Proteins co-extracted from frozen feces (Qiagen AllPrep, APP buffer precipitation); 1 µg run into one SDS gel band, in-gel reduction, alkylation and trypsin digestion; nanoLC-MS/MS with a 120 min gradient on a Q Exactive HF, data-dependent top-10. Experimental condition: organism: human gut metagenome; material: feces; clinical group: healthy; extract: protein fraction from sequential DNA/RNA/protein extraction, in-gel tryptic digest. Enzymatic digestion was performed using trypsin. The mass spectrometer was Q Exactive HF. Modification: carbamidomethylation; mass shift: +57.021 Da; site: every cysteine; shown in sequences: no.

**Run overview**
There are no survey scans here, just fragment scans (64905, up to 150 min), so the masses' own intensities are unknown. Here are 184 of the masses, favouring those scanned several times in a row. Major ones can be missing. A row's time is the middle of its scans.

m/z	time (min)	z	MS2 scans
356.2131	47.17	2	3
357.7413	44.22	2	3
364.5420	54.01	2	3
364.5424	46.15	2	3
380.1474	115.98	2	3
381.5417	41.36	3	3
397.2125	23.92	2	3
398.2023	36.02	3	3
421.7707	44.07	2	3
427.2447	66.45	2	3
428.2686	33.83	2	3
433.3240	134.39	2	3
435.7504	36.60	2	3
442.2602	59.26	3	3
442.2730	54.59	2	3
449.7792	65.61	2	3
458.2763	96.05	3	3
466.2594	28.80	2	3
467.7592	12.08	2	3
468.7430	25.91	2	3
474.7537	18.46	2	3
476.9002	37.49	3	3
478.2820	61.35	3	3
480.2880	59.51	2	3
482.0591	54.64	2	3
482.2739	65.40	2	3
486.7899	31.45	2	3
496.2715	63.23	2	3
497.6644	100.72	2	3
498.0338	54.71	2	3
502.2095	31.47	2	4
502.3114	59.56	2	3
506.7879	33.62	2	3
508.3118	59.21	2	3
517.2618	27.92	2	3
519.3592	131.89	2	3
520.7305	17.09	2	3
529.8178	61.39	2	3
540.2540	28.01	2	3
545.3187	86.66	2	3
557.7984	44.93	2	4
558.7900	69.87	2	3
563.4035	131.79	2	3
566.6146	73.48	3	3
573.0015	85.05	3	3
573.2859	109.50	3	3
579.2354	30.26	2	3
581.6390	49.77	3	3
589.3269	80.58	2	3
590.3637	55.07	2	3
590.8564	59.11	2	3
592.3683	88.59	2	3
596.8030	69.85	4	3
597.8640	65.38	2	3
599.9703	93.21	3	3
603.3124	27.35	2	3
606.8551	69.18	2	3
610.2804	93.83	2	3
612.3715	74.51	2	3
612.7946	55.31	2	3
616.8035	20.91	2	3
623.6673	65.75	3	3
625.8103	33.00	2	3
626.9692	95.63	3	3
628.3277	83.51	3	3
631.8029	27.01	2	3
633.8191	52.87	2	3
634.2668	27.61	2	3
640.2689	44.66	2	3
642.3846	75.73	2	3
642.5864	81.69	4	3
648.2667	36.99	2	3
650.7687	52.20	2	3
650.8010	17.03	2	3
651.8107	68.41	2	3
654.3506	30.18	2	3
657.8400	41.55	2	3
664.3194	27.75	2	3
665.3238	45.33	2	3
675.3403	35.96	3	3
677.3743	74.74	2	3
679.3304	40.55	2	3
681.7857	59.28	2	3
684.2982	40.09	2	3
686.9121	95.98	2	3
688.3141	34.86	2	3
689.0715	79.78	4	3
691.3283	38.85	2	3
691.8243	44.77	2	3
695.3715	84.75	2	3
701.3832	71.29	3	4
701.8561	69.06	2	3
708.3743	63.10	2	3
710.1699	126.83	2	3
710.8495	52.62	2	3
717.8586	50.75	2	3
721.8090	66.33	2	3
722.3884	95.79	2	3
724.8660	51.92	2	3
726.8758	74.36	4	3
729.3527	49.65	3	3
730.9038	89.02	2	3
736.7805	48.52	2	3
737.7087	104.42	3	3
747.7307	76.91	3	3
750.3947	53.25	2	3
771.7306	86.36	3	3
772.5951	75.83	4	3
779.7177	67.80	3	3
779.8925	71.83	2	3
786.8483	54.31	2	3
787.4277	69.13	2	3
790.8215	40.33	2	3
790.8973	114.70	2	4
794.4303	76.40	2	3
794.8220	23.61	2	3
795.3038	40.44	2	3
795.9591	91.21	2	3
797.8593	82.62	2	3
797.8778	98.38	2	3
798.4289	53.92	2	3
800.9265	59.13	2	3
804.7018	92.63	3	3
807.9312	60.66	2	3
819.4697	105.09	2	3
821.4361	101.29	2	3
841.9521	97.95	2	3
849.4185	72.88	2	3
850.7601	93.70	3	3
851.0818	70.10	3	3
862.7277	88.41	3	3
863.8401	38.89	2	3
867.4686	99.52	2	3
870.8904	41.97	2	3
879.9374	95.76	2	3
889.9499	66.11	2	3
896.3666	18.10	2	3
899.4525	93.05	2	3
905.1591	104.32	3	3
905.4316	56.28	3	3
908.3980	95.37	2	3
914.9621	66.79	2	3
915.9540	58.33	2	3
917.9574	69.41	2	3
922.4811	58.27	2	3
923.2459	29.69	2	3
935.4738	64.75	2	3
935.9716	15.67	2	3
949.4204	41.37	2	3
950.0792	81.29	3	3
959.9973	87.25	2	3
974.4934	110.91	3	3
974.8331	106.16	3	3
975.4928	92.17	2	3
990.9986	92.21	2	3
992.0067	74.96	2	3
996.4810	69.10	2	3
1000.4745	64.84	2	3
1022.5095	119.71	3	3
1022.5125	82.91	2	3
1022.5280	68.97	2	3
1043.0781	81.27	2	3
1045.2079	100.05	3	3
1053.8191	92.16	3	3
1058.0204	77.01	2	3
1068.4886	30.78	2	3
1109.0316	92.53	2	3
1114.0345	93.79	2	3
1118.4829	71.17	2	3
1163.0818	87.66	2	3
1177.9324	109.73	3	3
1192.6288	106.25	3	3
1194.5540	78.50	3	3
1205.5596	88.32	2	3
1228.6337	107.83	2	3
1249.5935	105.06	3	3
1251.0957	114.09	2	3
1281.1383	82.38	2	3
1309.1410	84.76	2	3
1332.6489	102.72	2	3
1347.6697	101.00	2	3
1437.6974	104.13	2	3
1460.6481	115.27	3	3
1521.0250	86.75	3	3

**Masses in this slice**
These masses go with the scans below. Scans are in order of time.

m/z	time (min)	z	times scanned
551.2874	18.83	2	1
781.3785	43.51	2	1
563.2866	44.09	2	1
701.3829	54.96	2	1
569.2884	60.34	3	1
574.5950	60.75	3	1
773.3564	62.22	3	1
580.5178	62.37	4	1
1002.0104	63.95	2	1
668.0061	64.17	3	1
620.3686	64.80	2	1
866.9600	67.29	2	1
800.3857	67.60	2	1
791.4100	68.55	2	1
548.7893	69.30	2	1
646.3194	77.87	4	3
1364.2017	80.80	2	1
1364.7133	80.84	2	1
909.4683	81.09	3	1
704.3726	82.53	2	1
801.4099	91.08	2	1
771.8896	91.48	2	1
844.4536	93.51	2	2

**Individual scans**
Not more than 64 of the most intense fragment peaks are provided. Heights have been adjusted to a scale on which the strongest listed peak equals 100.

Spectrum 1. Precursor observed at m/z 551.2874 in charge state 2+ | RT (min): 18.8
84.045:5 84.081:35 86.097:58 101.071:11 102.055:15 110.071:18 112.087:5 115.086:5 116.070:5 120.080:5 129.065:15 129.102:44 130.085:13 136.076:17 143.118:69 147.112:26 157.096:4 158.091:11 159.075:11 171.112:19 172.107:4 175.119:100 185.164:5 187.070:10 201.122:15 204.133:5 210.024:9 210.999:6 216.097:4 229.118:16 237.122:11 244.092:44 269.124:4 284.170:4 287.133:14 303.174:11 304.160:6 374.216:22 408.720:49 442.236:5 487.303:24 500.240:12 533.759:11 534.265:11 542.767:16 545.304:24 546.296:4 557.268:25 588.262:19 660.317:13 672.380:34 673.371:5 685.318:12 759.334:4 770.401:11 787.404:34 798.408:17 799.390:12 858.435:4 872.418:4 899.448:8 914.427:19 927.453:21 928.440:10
Best hit: GVQ(deam)RNEIER (very strong)
Peak identities: 175.119 [y1], 86.097 [immonium L/I], 408.720 [y6²⁺], 129.102 [a2], 927.453 [b8], 798.408 [b7], 542.767 [parent-NH3²⁺], 102.055 [immonium E], 287.133 [y2-NH3], 685.318 [b6], 158.091 [y1-NH3], 928.440 [y7-NH3], 304.160 [y2], 112.087 [immonium R-NH3], 442.236 [b4], 84.045 [immonium E-H2O], 546.296 [y4], 157.096 [b2]

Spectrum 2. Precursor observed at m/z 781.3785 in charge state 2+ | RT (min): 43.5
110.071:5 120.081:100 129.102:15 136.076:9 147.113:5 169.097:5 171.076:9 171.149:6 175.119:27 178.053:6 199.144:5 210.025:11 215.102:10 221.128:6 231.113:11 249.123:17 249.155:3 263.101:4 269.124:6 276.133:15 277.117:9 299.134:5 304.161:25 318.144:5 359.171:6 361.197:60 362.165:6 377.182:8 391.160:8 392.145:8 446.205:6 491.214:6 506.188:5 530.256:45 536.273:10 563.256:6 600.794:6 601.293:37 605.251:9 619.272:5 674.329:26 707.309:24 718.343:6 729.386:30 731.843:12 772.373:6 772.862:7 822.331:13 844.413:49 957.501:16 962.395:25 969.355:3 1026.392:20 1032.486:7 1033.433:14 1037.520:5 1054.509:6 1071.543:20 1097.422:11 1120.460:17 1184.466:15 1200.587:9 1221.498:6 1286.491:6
Best hit: VDFENIDKAPEER (very strong)
Peak identities: 120.081 [immonium F], 844.413 [y7], 530.256 [y4], 601.293 [y5], 729.386 [y6], 175.119 [y1], 674.329 [y11²⁺], 304.161 [y2], 1071.543 [y9], 249.123 [int FE-CO], 957.501 [y8], 731.843 [y12²⁺], 215.102 [b2], 536.273 [y9²⁺], 277.117 [int FE], 605.251 [b5], 1200.587 [y10], 392.145 [int DFE], 391.160 [int FEN], 772.862 [parent-NH3²⁺], 1032.486 [b9], 600.794 [y10²⁺], 491.214 [b4], 1054.509 [y9-NH3], 362.165 [b3], 772.373 [parent-H2O²⁺], 718.343 [b6], 506.188 [int DFEN], 169.097 [int AP], 263.101 [int DF]

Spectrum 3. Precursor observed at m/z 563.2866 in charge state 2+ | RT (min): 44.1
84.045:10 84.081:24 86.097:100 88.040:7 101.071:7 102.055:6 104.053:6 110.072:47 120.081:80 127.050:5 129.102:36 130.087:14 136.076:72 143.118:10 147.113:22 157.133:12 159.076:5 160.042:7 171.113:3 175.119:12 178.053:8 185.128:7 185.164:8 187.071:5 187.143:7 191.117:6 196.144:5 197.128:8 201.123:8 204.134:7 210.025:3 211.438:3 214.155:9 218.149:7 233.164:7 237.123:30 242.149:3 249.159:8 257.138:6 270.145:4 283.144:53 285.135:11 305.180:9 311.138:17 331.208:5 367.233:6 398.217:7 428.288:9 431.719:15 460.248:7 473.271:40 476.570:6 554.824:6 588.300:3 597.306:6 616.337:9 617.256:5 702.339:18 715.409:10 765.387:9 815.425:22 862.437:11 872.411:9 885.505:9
Best hit: FYINDPATGK (strong)
Peak identities: 86.097 [immonium L/I], 120.081 [immonium F], 136.076 [immonium Y], 283.144 [a2], 473.271 [y5], 129.102 [y1-H2O], 84.081 [immonium K-NH3], 147.113 [y1], 815.425 [y8], 702.339 [y7], 311.138 [b2], 130.087 [y1-NH3], 305.180 [y3], 88.040 [immonium D], 204.134 [y2], 159.076 [int TG], 270.145 [int PAT], 588.300 [y6]

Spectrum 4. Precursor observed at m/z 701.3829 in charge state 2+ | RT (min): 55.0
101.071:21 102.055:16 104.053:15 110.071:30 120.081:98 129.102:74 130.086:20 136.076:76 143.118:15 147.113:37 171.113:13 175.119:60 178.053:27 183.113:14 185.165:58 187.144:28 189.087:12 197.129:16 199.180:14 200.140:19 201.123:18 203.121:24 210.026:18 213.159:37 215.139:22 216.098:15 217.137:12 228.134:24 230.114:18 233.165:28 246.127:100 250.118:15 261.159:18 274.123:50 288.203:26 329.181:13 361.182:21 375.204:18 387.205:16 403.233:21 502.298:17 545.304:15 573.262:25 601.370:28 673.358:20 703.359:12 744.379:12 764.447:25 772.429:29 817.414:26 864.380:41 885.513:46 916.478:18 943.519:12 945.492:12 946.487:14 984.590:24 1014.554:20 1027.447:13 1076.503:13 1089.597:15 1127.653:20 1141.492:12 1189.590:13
Best hit: CILAENVVVGAGAK isolated at M+1 (very strong)
Peak identities: 246.127 [a2], 129.102 [y1-H2O], 274.123 [b2], 147.113 [y1], 601.370 [y7], 228.134 [int VGA], 403.233 [y5], 1127.653 [y12], 130.086 [y1-NH3], 1014.554 [y11], 200.140 [y2-H2O], 201.123 [y2-NH3], 502.298 [y6], 102.055 [immonium E], 387.205 [b3], 329.181 [y4-NH3], 943.519 [y10]

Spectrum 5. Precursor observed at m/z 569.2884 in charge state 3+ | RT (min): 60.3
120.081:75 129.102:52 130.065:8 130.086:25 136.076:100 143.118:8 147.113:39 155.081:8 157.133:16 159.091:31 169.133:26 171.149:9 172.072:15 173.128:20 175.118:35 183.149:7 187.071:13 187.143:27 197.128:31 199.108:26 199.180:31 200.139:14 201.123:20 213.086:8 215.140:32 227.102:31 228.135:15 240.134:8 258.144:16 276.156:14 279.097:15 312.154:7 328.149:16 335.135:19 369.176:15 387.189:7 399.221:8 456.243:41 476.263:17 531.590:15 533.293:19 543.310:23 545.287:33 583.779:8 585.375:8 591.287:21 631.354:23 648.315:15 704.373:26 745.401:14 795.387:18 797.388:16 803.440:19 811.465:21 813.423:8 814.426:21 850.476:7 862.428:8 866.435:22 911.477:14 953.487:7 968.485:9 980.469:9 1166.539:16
Best hit: IPETVWNAFDKEEK (very strong)
Peak identities: 120.081 [immonium F], 129.102 [y1-H2O], 147.113 [y1], 159.091 [immonium W], 130.086 [y1-NH3], 866.435 [y7], 533.293 [y4], 795.387 [y6], 1166.539 [y9], 328.149 [int PET], 258.144 [y2-H2O], 648.315 [y5], 531.590 [y13³⁺], 911.477 [b8], 276.156 [y2], 980.469 [y8], 583.779 [y9²⁺], 387.189 [y3-H2O], 183.149 [a2]

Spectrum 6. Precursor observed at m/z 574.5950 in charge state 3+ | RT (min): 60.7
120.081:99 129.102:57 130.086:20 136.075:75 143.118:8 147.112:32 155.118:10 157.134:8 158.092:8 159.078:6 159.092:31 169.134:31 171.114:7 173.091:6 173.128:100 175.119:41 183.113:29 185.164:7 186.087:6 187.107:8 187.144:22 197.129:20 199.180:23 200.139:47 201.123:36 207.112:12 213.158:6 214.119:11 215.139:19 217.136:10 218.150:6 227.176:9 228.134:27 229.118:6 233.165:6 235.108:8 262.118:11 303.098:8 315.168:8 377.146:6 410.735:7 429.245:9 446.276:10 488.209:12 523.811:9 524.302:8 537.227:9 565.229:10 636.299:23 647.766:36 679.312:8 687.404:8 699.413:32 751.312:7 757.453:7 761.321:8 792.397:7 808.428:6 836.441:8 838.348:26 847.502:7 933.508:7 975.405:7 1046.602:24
Best hit: SLNIFGDHSDVMACR (very strong)
Peak identities: 173.128 [a2], 120.081 [immonium F], 175.119 [y1], 647.766 [y11²⁺], 201.123 [b2], 183.113 [b2-H2O], 838.348 [y7], 636.299 [y5], 488.209 [y8²⁺], 565.229 [y10-H2O²⁺], 537.227 [y4], 315.168 [b3], 158.092 [y1-NH3], 761.321 [y13²⁺], 751.312 [y6], 975.405 [y8]

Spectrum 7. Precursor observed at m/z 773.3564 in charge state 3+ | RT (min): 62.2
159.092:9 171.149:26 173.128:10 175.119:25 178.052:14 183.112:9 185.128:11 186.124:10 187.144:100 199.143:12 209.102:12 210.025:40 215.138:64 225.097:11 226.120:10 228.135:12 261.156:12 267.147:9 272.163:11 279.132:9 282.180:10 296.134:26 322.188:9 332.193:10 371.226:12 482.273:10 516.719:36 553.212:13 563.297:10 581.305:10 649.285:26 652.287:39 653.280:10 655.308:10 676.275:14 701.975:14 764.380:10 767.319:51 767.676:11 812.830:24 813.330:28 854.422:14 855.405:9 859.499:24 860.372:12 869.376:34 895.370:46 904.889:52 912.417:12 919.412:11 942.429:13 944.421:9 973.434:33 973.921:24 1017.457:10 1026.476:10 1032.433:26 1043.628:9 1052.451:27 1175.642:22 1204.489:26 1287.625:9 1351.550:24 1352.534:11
Best hit: TLASHALCIFGDHQDVMSCR (very strong)
Peak identities: 187.144 [a2], 215.138 [b2], 904.889 [y15²⁺], 767.319 [y6], 895.370 [y7], 652.287 [y5], 516.719 [y8²⁺], 869.376 [y14²⁺], 973.434 [y16²⁺], 813.330 [y13²⁺ M+1], 1052.451 [y18²⁺], 1204.489 [y10], 296.134 [int ASH], 1032.433 [y8], 175.119 [y1], 812.830 [y13²⁺], 1351.550 [y11], 854.422 [b8], 676.275 [y11²⁺], 701.975 [y18³⁺], 553.212 [y4], 209.102 [int HA], 860.372 [y14-H2O²⁺], 767.676 [parent-NH3³⁺], 225.097 [int SH], 185.128 [int LA], 581.305 [b6], 563.297 [b6-H2O], 322.188 [int HAL]

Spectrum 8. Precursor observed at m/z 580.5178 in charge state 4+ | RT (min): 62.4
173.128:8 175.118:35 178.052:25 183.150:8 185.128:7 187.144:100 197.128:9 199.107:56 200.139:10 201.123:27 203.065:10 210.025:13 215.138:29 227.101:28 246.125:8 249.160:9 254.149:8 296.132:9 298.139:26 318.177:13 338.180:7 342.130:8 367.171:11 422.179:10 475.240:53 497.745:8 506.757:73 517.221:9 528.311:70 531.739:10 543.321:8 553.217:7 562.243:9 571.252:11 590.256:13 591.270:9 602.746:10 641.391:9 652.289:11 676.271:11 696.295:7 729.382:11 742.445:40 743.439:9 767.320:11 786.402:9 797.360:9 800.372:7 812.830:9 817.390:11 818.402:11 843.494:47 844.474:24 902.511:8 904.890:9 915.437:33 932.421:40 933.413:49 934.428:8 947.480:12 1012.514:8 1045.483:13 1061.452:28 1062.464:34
Best hit: TLASHALCIFGDHQDVMSCR isolated at M+1 (very strong)
Peak identities: 187.144 [a2], 475.240 [b13³⁺], 175.118 [y1], 215.138 [b2], 367.171 [int ASHA], 652.289 [y5], 676.271 [y11²⁺], 767.320 [y6], 602.746 [y10²⁺], 422.179 [y3], 296.132 [int ASH], 904.890 [y15²⁺], 812.830 [y13²⁺], 197.128 [b2-H2O], 553.217 [y4]

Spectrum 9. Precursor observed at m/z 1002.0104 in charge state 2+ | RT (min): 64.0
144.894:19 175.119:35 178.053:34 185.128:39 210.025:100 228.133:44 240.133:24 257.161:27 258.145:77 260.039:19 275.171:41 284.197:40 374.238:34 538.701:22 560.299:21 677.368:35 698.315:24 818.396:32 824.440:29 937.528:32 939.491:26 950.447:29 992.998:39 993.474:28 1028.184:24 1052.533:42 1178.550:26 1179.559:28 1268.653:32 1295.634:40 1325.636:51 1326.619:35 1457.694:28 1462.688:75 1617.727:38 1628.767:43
Best hit: LAVAGQHFLDDQFGEVQK isolated at M+1 (very strong)
Peak identities: 258.145 [y2-NH3], 1462.688 [y12], 1325.636 [y11], 228.133 [int VQ], 1628.767 [b15], 1052.533 [b10], 275.171 [y2], 284.197 [b3], 1295.634 [b12], 992.998 [parent-NH3²⁺], 185.128 [b2], 677.368 [b7], 374.238 [y3], 937.528 [b9], 818.396 [y7-NH3], 950.447 [y8], 824.440 [b8], 1179.559 [y10 M+1], 257.161 [y2-H2O], 1178.550 [y10], 560.299 [y5]

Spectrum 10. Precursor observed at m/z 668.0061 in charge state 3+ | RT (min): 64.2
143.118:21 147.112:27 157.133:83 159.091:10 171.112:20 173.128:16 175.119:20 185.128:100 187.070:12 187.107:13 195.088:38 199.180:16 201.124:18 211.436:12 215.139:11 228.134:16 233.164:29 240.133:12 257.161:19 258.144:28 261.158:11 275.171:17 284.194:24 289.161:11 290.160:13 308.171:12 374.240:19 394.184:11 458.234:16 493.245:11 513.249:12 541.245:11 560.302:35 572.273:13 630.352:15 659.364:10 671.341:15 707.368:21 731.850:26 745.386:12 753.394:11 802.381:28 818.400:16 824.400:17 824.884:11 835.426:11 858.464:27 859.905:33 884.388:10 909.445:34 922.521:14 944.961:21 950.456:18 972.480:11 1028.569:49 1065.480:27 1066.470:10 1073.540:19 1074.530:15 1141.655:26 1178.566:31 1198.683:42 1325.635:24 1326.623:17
Best hit: LAVAGQHFLDDQFGEVQK (very strong)
Peak identities: 185.128 [b2], 157.133 [a2], 560.302 [y5], 909.445 [y16²⁺], 859.905 [y15²⁺], 1178.566 [y10], 233.164 [int FL-CO], 258.144 [y2-NH3], 147.112 [y1], 1065.480 [y9], 731.850 [y12²⁺], 284.194 [b3], 1325.635 [y11], 143.118 [int AV-CO], 707.368 [y6], 944.961 [y17²⁺], 171.112 [int AV], 374.240 [y3], 257.161 [y2-H2O], 950.456 [y8], 275.171 [y2], 228.134 [int VQ], 818.400 [y7-NH3], 187.070 [int GE], 261.158 [int FL], 394.184 [int AGQH], 835.426 [y7], 659.364 [b7-H2O]
Probable second peptide in the scan: HGIGIIDIVENR, charge 2, m/z 668.37; its peaks: 175.119 [y1], 195.088 [b2], 289.161 [y2], 308.171 [b3], 630.352 [y5], 745.386 [y6], 858.464 [y7], 1028.569 [y9], 1141.655 [y10], 1198.683 [y11]

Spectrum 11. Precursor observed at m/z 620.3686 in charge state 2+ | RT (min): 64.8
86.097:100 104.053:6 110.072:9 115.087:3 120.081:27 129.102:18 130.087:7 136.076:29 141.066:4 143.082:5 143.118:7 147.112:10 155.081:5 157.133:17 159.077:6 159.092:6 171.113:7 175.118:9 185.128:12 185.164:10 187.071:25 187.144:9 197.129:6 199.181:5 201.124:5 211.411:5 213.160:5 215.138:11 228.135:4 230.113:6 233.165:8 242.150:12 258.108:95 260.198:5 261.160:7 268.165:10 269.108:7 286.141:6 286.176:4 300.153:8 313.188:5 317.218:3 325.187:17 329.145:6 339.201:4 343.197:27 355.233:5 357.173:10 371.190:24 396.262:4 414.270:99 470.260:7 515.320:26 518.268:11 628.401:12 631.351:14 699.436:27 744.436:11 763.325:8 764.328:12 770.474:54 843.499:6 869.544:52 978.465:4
Best hit: ADAIVAAITPGLK (very strong)
Peak identities: 86.097 [immonium L/I], 414.270 [y4], 258.108 [b3], 770.474 [y8], 869.544 [y9], 343.197 [a4], 699.436 [y7], 515.320 [y5], 187.071 [b2], 371.190 [b4], 129.102 [y1-H2O], 157.133 [int AI-CO], 628.401 [y6], 185.128 [int AI], 242.150 [int VAA], 215.138 [int IT], 147.112 [y1], 185.164 [int IV-CO], 268.165 [int PGL], 187.144 [int IT-CO], 300.153 [int DAI], 470.260 [b5], 171.113 [int VA], 130.087 [y1-NH3], 143.118 [int VA-CO], 230.113 [a3], 159.077 [a2], 197.129 [int IT-H2O], 213.160 [int IV], 155.081 [int PG], 355.233 [int AIVA], 260.198 [y2], 143.082 [int AA], 396.262 [y4-H2O], 286.176 [int AIT], 115.087 [int AA-CO], 317.218 [y3]

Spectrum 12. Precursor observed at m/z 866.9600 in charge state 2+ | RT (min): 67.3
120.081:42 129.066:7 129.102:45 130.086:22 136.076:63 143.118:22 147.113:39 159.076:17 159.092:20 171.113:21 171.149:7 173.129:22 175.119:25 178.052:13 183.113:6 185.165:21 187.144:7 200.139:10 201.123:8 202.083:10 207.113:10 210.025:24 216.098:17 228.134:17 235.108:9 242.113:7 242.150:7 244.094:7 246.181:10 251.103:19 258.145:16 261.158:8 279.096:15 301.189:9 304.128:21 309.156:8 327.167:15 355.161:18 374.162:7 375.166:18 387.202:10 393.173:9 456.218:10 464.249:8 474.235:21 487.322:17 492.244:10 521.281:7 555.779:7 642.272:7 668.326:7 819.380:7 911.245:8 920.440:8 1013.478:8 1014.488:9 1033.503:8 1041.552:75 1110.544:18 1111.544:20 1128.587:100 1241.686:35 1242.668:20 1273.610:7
Best hit: VASSFISPEQAELNLK (strong)
Peak identities: 1128.587 [y10], 1041.552 [y9], 129.102 [y1-H2O], 120.081 [immonium F], 147.113 [y1], 130.086 [y1-NH3], 143.118 [a2], 173.129 [int IS-CO], 474.235 [b5-H2O], 171.113 [b2], 355.161 [int PEQ], 228.134 [int LN], 159.076 [int AS], 487.322 [y4], 258.145 [b3], 327.167 [b4-H2O], 200.139 [int LN-CO], 492.244 [b5], 207.113 [int SF-CO], 235.108 [int SF], 393.173 [int ASSF], 201.123 [int IS], 464.249 [a5], 261.158 [int FI], 668.326 [int PEQAEL], 521.281 [y9²⁺], 183.113 [int IS-H2O]

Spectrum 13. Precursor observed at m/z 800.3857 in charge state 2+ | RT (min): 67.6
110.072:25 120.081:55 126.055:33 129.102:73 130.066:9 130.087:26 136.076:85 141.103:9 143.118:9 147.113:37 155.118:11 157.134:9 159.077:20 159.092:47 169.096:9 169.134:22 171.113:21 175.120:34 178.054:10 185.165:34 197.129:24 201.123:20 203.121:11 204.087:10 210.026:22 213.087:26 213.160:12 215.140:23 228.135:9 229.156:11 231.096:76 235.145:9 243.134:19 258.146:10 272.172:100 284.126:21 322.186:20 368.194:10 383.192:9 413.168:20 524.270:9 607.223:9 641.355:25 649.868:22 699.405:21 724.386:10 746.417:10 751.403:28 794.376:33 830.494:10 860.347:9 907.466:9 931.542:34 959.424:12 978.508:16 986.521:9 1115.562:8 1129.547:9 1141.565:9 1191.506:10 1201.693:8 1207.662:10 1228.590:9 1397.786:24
Best hit: LVEEGIVDGWDDPR (strong)
Peak identities: 272.172 [y2], 159.092 [immonium W], 185.165 [a2], 175.120 [y1], 641.355 [b6], 213.160 [b2], 959.424 [y8], 860.347 [y7]

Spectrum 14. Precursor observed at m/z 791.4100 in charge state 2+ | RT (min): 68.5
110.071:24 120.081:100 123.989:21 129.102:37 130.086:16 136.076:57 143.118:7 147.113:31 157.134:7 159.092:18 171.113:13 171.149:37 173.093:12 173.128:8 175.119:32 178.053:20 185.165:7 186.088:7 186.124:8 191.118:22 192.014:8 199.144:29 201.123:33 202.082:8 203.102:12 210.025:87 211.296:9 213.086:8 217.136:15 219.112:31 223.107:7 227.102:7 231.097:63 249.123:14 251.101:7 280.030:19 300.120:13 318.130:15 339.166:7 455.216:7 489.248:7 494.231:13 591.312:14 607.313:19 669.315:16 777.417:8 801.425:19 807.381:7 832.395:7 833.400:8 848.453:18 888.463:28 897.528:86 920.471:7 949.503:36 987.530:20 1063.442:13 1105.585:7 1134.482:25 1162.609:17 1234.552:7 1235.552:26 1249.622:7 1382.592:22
Best hit: FANSGGVTAAVIESMK (strong)
Peak identities: 120.081 [immonium F], 129.102 [y1-H2O], 949.503 [y9], 147.113 [y1], 219.112 [b2], 191.118 [a2], 607.313 [y5], 848.453 [y8], 1162.609 [y12], 130.086 [y1-NH3], 494.231 [y4], 202.082 [int SGG], 777.417 [y7], 1105.585 [y11]

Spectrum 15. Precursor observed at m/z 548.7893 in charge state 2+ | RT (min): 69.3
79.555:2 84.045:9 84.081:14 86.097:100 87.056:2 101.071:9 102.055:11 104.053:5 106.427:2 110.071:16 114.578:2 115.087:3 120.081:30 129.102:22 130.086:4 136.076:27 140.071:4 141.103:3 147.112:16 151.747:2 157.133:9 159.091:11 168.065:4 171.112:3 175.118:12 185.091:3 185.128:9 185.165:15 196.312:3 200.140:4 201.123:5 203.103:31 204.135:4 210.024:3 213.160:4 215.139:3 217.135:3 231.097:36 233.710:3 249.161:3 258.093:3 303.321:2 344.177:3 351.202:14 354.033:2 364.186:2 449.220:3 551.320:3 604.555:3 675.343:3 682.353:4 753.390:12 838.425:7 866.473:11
Best hit: TELAMSIFGK (very strong)
Peak identities: 86.097 [immonium L/I], 231.097 [b2], 203.103 [a2], 120.081 [immonium F], 129.102 [y1-H2O], 147.112 [y1], 351.202 [y3], 84.081 [immonium K-NH3], 753.390 [y7], 866.473 [y8], 102.055 [immonium E], 185.128 [int LA], 84.045 [immonium E-H2O], 157.133 [int LA-CO], 104.053 [immonium M], 201.123 [int SI], 682.353 [y6], 204.135 [y2], 130.086 [y1-NH3], 344.177 [b3], 551.320 [y5]

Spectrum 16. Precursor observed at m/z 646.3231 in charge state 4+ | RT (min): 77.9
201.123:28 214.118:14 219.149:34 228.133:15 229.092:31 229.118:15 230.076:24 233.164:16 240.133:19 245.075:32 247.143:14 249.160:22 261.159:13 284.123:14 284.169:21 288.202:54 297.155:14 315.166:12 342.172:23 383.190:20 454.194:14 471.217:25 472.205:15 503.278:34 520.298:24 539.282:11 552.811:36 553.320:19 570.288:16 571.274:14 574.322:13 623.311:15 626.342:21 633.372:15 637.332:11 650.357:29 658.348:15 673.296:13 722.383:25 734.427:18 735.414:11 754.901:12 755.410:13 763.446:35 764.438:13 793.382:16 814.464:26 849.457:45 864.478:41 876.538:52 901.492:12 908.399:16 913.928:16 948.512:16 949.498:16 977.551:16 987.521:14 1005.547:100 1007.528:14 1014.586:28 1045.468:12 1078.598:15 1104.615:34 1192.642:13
Best hit: FKPGEVVPGVNIGGWHDAGDFDLR (moderate)
Peak identities: 288.202 [y2], 908.399 [y8], 793.382 [y7], 658.348 [b6], 673.296 [y12²⁺], 1045.468 [y9]

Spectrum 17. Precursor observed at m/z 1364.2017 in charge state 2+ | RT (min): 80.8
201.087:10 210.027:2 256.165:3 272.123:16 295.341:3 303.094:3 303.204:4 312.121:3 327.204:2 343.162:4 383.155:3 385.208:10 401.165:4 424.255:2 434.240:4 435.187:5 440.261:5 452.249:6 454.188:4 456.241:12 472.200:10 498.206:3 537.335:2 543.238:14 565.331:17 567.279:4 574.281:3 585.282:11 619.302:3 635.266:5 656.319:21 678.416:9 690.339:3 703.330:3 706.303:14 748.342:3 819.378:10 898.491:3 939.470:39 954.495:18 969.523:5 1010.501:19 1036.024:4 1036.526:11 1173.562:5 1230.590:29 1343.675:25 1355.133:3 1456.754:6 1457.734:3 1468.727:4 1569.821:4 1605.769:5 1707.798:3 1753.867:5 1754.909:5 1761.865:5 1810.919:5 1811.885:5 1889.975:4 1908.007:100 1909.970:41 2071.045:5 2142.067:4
Best hit: AIAEAEAYPGPSLIIGYAPCELHGVK isolated at M+1 (very strong)
Peak identities: 1908.007 [y18], 939.470 [y8], 1230.590 [y11], 1343.675 [y12], 656.319 [b7], 1010.501 [y9], 954.495 [y18²⁺], 565.331 [int PGPSLI], 272.123 [int AEA], 456.241 [b5], 1036.526 [y19²⁺ M+1], 585.282 [b6], 819.378 [b8], 201.087 [int AE], 385.208 [b4], 1456.754 [y13], 452.249 [int PGPSL], 440.261 [y4], 1810.919 [y17], 2071.045 [y19], 435.187 [int AEAY], 1173.562 [y10], 567.279 [b6-H2O], 1889.975 [y18-H2O], 401.165 [int AEAE], 303.204 [y3], 1569.821 [y14], 1036.024 [y19²⁺], 2142.067 [y20], 256.165 [b3]

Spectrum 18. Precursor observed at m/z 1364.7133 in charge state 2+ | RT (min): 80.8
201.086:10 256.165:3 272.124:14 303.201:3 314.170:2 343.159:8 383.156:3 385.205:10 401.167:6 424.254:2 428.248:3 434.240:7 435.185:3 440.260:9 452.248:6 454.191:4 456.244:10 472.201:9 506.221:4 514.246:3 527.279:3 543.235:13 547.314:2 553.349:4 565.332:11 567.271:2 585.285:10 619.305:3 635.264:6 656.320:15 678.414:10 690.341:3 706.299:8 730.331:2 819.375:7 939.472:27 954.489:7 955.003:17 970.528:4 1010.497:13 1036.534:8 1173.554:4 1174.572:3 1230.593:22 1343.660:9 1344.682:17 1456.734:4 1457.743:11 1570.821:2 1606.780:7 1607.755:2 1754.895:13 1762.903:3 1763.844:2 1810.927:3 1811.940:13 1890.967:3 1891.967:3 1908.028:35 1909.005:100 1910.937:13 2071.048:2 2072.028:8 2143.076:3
Best hit: AIAEAEAYPGPSLIIGYAPCELHGVK isolated at M+2 (strong)
Peak identities: 1908.028 [y18], 939.472 [y8], 1230.593 [y11], 656.320 [b7], 272.124 [int AEA], 1010.497 [y9], 1811.940 [y17 M+1], 1457.743 [y13 M+1], 565.332 [int PGPSLI], 585.285 [b6], 385.205 [b4], 456.244 [b5], 1343.660 [y12], 440.260 [y4], 819.375 [b8], 954.489 [y18²⁺], 401.167 [int AEAE], 452.248 [int PGPSL], 1456.734 [y13], 1173.554 [y10], 553.349 [y5], 1891.967 [y18-NH3 M+1], 1810.927 [y17], 435.185 [int AEAY], 256.165 [b3], 303.201 [y3], 428.248 [a5], 1890.967 [y18-NH3], 2071.048 [y19], 567.271 [b6-H2O], 314.170 [int IAE]

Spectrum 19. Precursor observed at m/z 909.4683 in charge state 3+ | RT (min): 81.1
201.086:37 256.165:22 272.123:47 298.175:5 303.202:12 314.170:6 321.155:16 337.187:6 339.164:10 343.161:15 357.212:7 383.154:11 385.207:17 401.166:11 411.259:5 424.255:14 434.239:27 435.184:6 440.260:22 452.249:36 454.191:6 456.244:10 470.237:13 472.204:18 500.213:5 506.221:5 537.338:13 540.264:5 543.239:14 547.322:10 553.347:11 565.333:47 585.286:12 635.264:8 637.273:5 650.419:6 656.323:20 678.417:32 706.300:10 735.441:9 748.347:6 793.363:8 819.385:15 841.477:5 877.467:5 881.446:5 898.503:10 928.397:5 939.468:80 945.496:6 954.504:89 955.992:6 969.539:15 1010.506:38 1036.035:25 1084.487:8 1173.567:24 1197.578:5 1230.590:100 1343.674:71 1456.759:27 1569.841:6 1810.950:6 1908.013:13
Best hit: AIAEAEAYPGPSLIIGYAPCELHGVK (very strong)
Peak identities: 1230.590 [y11], 954.504 [y18²⁺], 939.468 [y8], 1343.674 [y12], 565.333 [int PGPSLI], 272.123 [int AEA], 1010.506 [y9], 201.086 [int AE], 452.249 [int PGPSL], 1456.759 [y13], 1036.035 [y19²⁺], 1173.567 [y10], 440.260 [y4], 256.165 [b3], 656.323 [b7], 385.207 [b4], 819.385 [b8], 470.237 [y8²⁺], 1908.013 [y18], 585.286 [b6], 303.202 [y3], 553.347 [y5], 401.166 [int AEAE], 339.164 [int PGPS], 456.244 [b5], 357.212 [a4], 945.496 [y18-H2O²⁺], 435.184 [int AEAY], 1569.841 [y14], 314.170 [int IAE], 1810.950 [y17], 298.175 [int PSL], 877.467 [y16²⁺], 411.259 [int PSLI], 637.273 [int PCELH], 500.213 [int PCEL]

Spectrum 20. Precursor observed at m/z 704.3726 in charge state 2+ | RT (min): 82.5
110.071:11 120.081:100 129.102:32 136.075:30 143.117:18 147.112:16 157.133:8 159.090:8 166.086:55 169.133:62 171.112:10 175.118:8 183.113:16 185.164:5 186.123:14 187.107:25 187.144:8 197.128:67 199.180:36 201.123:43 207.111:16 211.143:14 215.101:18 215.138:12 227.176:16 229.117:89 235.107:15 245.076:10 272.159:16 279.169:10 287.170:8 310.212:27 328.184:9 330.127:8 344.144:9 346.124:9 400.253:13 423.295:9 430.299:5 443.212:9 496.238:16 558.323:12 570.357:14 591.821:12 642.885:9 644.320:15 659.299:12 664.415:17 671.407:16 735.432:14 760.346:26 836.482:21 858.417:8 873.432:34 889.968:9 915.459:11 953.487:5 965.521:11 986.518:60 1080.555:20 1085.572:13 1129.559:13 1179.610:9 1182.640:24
Best hit: IDVDETGKITGLF (very strong)
Peak identities: 120.081 [immonium F], 229.117 [b2], 166.086 [y1], 201.123 [a2], 836.482 [y8], 1080.555 [y10], 272.159 [int ITG], 735.432 [y7], 1129.559 [b11], 400.253 [int TGKI], 965.521 [y9], 279.169 [y2], 328.184 [b3], 346.124 [int DET], 344.144 [int VDE], 443.212 [b4], 1179.610 [y11], 287.170 [int TGK], 858.417 [b8], 330.127 [int DVD], 953.487 [b9-H2O]

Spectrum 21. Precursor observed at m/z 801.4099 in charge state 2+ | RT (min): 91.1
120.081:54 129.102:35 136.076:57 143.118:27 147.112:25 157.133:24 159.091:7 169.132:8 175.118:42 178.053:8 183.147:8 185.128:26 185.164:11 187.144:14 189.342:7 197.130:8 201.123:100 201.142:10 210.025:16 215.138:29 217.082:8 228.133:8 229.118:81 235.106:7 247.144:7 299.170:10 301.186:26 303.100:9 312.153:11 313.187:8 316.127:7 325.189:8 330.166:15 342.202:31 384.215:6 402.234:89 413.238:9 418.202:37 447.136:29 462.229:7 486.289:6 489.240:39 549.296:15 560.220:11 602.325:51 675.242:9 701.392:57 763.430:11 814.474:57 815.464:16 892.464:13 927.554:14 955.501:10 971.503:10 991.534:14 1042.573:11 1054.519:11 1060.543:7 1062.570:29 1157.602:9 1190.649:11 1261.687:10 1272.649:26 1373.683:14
Best hit: DITDDDILVLAGADR (strong)
Peak identities: 201.123 [a2], 229.118 [b2], 814.474 [y8], 701.392 [y7], 602.325 [y6], 175.118 [y1], 489.240 [y5], 418.202 [y4], 342.202 [int DIL], 215.138 [int IT], 447.136 [int TDDD], 1272.649 [y12], 185.128 [int LA], 157.133 [int LA-CO], 330.166 [b3], 927.554 [y9], 1373.683 [y13], 187.144 [int IT-CO], 312.153 [b3-H2O], 1042.573 [y10], 560.220 [b5], 675.242 [b6], 1157.602 [y11], 313.187 [int LAGA], 217.082 [int TD], 197.130 [int IT-H2O]

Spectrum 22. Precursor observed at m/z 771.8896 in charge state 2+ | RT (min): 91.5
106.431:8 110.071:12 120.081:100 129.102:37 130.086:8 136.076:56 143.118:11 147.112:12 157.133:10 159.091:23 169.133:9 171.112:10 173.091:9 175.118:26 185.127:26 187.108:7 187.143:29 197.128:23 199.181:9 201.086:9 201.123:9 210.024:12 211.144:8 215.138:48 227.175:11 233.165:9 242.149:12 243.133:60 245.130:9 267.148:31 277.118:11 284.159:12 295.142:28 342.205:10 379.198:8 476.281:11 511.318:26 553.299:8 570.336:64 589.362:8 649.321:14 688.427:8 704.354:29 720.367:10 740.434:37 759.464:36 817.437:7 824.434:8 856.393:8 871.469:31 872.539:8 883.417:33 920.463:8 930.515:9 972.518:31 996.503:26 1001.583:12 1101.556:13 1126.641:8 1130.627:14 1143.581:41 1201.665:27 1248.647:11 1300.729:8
Best hit: FFFETMGIPANLR (very strong)
Peak identities: 120.081 [immonium F], 570.336 [y5], 740.434 [y7], 267.148 [a2], 972.518 [y9], 871.469 [y8], 295.142 [b2], 175.118 [y1], 1101.556 [y10], 1248.647 [y11], 342.205 [y6²⁺], 553.299 [y5-NH3]

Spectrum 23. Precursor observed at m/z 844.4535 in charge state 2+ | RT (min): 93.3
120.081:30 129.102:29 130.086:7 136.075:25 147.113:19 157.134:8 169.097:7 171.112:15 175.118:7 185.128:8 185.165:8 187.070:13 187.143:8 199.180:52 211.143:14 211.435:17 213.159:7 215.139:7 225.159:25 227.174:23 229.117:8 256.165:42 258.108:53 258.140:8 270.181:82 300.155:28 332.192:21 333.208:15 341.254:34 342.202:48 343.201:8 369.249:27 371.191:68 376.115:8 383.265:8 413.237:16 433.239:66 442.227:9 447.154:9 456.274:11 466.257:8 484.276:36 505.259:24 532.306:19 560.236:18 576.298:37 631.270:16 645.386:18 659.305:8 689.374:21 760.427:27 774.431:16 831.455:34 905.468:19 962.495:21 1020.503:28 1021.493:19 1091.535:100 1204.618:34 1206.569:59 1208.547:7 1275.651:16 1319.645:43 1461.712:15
Best hit: LGVVLDEMAAIAGDSVK (very strong)
Peak identities: 1091.535 [y11], 270.181 [b3], 1206.569 [y12], 1319.645 [y13], 256.165 [int GVV], 576.298 [y6], 341.254 [a4], 831.455 [y9], 129.102 [y1-H2O], 369.249 [b4], 760.427 [y8], 505.259 [y5], 962.495 [y10], 689.374 [y7], 147.113 [y1], 333.208 [y3], 171.112 [b2], 447.154 [int DEMA], 376.115 [int DEM], 130.086 [y1-NH3]

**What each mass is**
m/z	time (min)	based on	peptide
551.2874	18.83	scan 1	GVQ(deam)RNEIER
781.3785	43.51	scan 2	VDFENIDKAPEER
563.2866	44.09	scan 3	FYINDPATGK
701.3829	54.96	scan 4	CILAENVVVGAGAK isolated at M+1
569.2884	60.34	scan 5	IPETVWNAFDKEEK
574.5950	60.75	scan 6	SLNIFGDHSDVMACR
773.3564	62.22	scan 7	TLASHALCIFGDHQDVMSCR
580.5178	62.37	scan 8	TLASHALCIFGDHQDVMSCR isolated at M+1
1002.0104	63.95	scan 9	LAVAGQHFLDDQFGEVQK isolated at M+1
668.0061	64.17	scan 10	LAVAGQHFLDDQFGEVQK
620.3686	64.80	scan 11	ADAIVAAITPGLK
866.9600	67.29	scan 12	VASSFISPEQAELNLK
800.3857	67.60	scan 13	LVEEGIVDGWDDPR
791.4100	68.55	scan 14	FANSGGVTAAVIESMK
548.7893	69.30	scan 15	TELAMSIFGK
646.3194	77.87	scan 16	FKPGEVVPGVNIGGWHDAGDFDLR (uncertain)
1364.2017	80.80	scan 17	AIAEAEAYPGPSLIIGYAPCELHGVK isolated at M+1
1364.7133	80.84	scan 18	AIAEAEAYPGPSLIIGYAPCELHGVK isolated at M+2
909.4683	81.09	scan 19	AIAEAEAYPGPSLIIGYAPCELHGVK
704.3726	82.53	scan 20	IDVDETGKITGLF
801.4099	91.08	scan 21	DITDDDILVLAGADR
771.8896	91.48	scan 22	FFFETMGIPANLR
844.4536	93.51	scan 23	LGVVLDEMAAIAGDSVK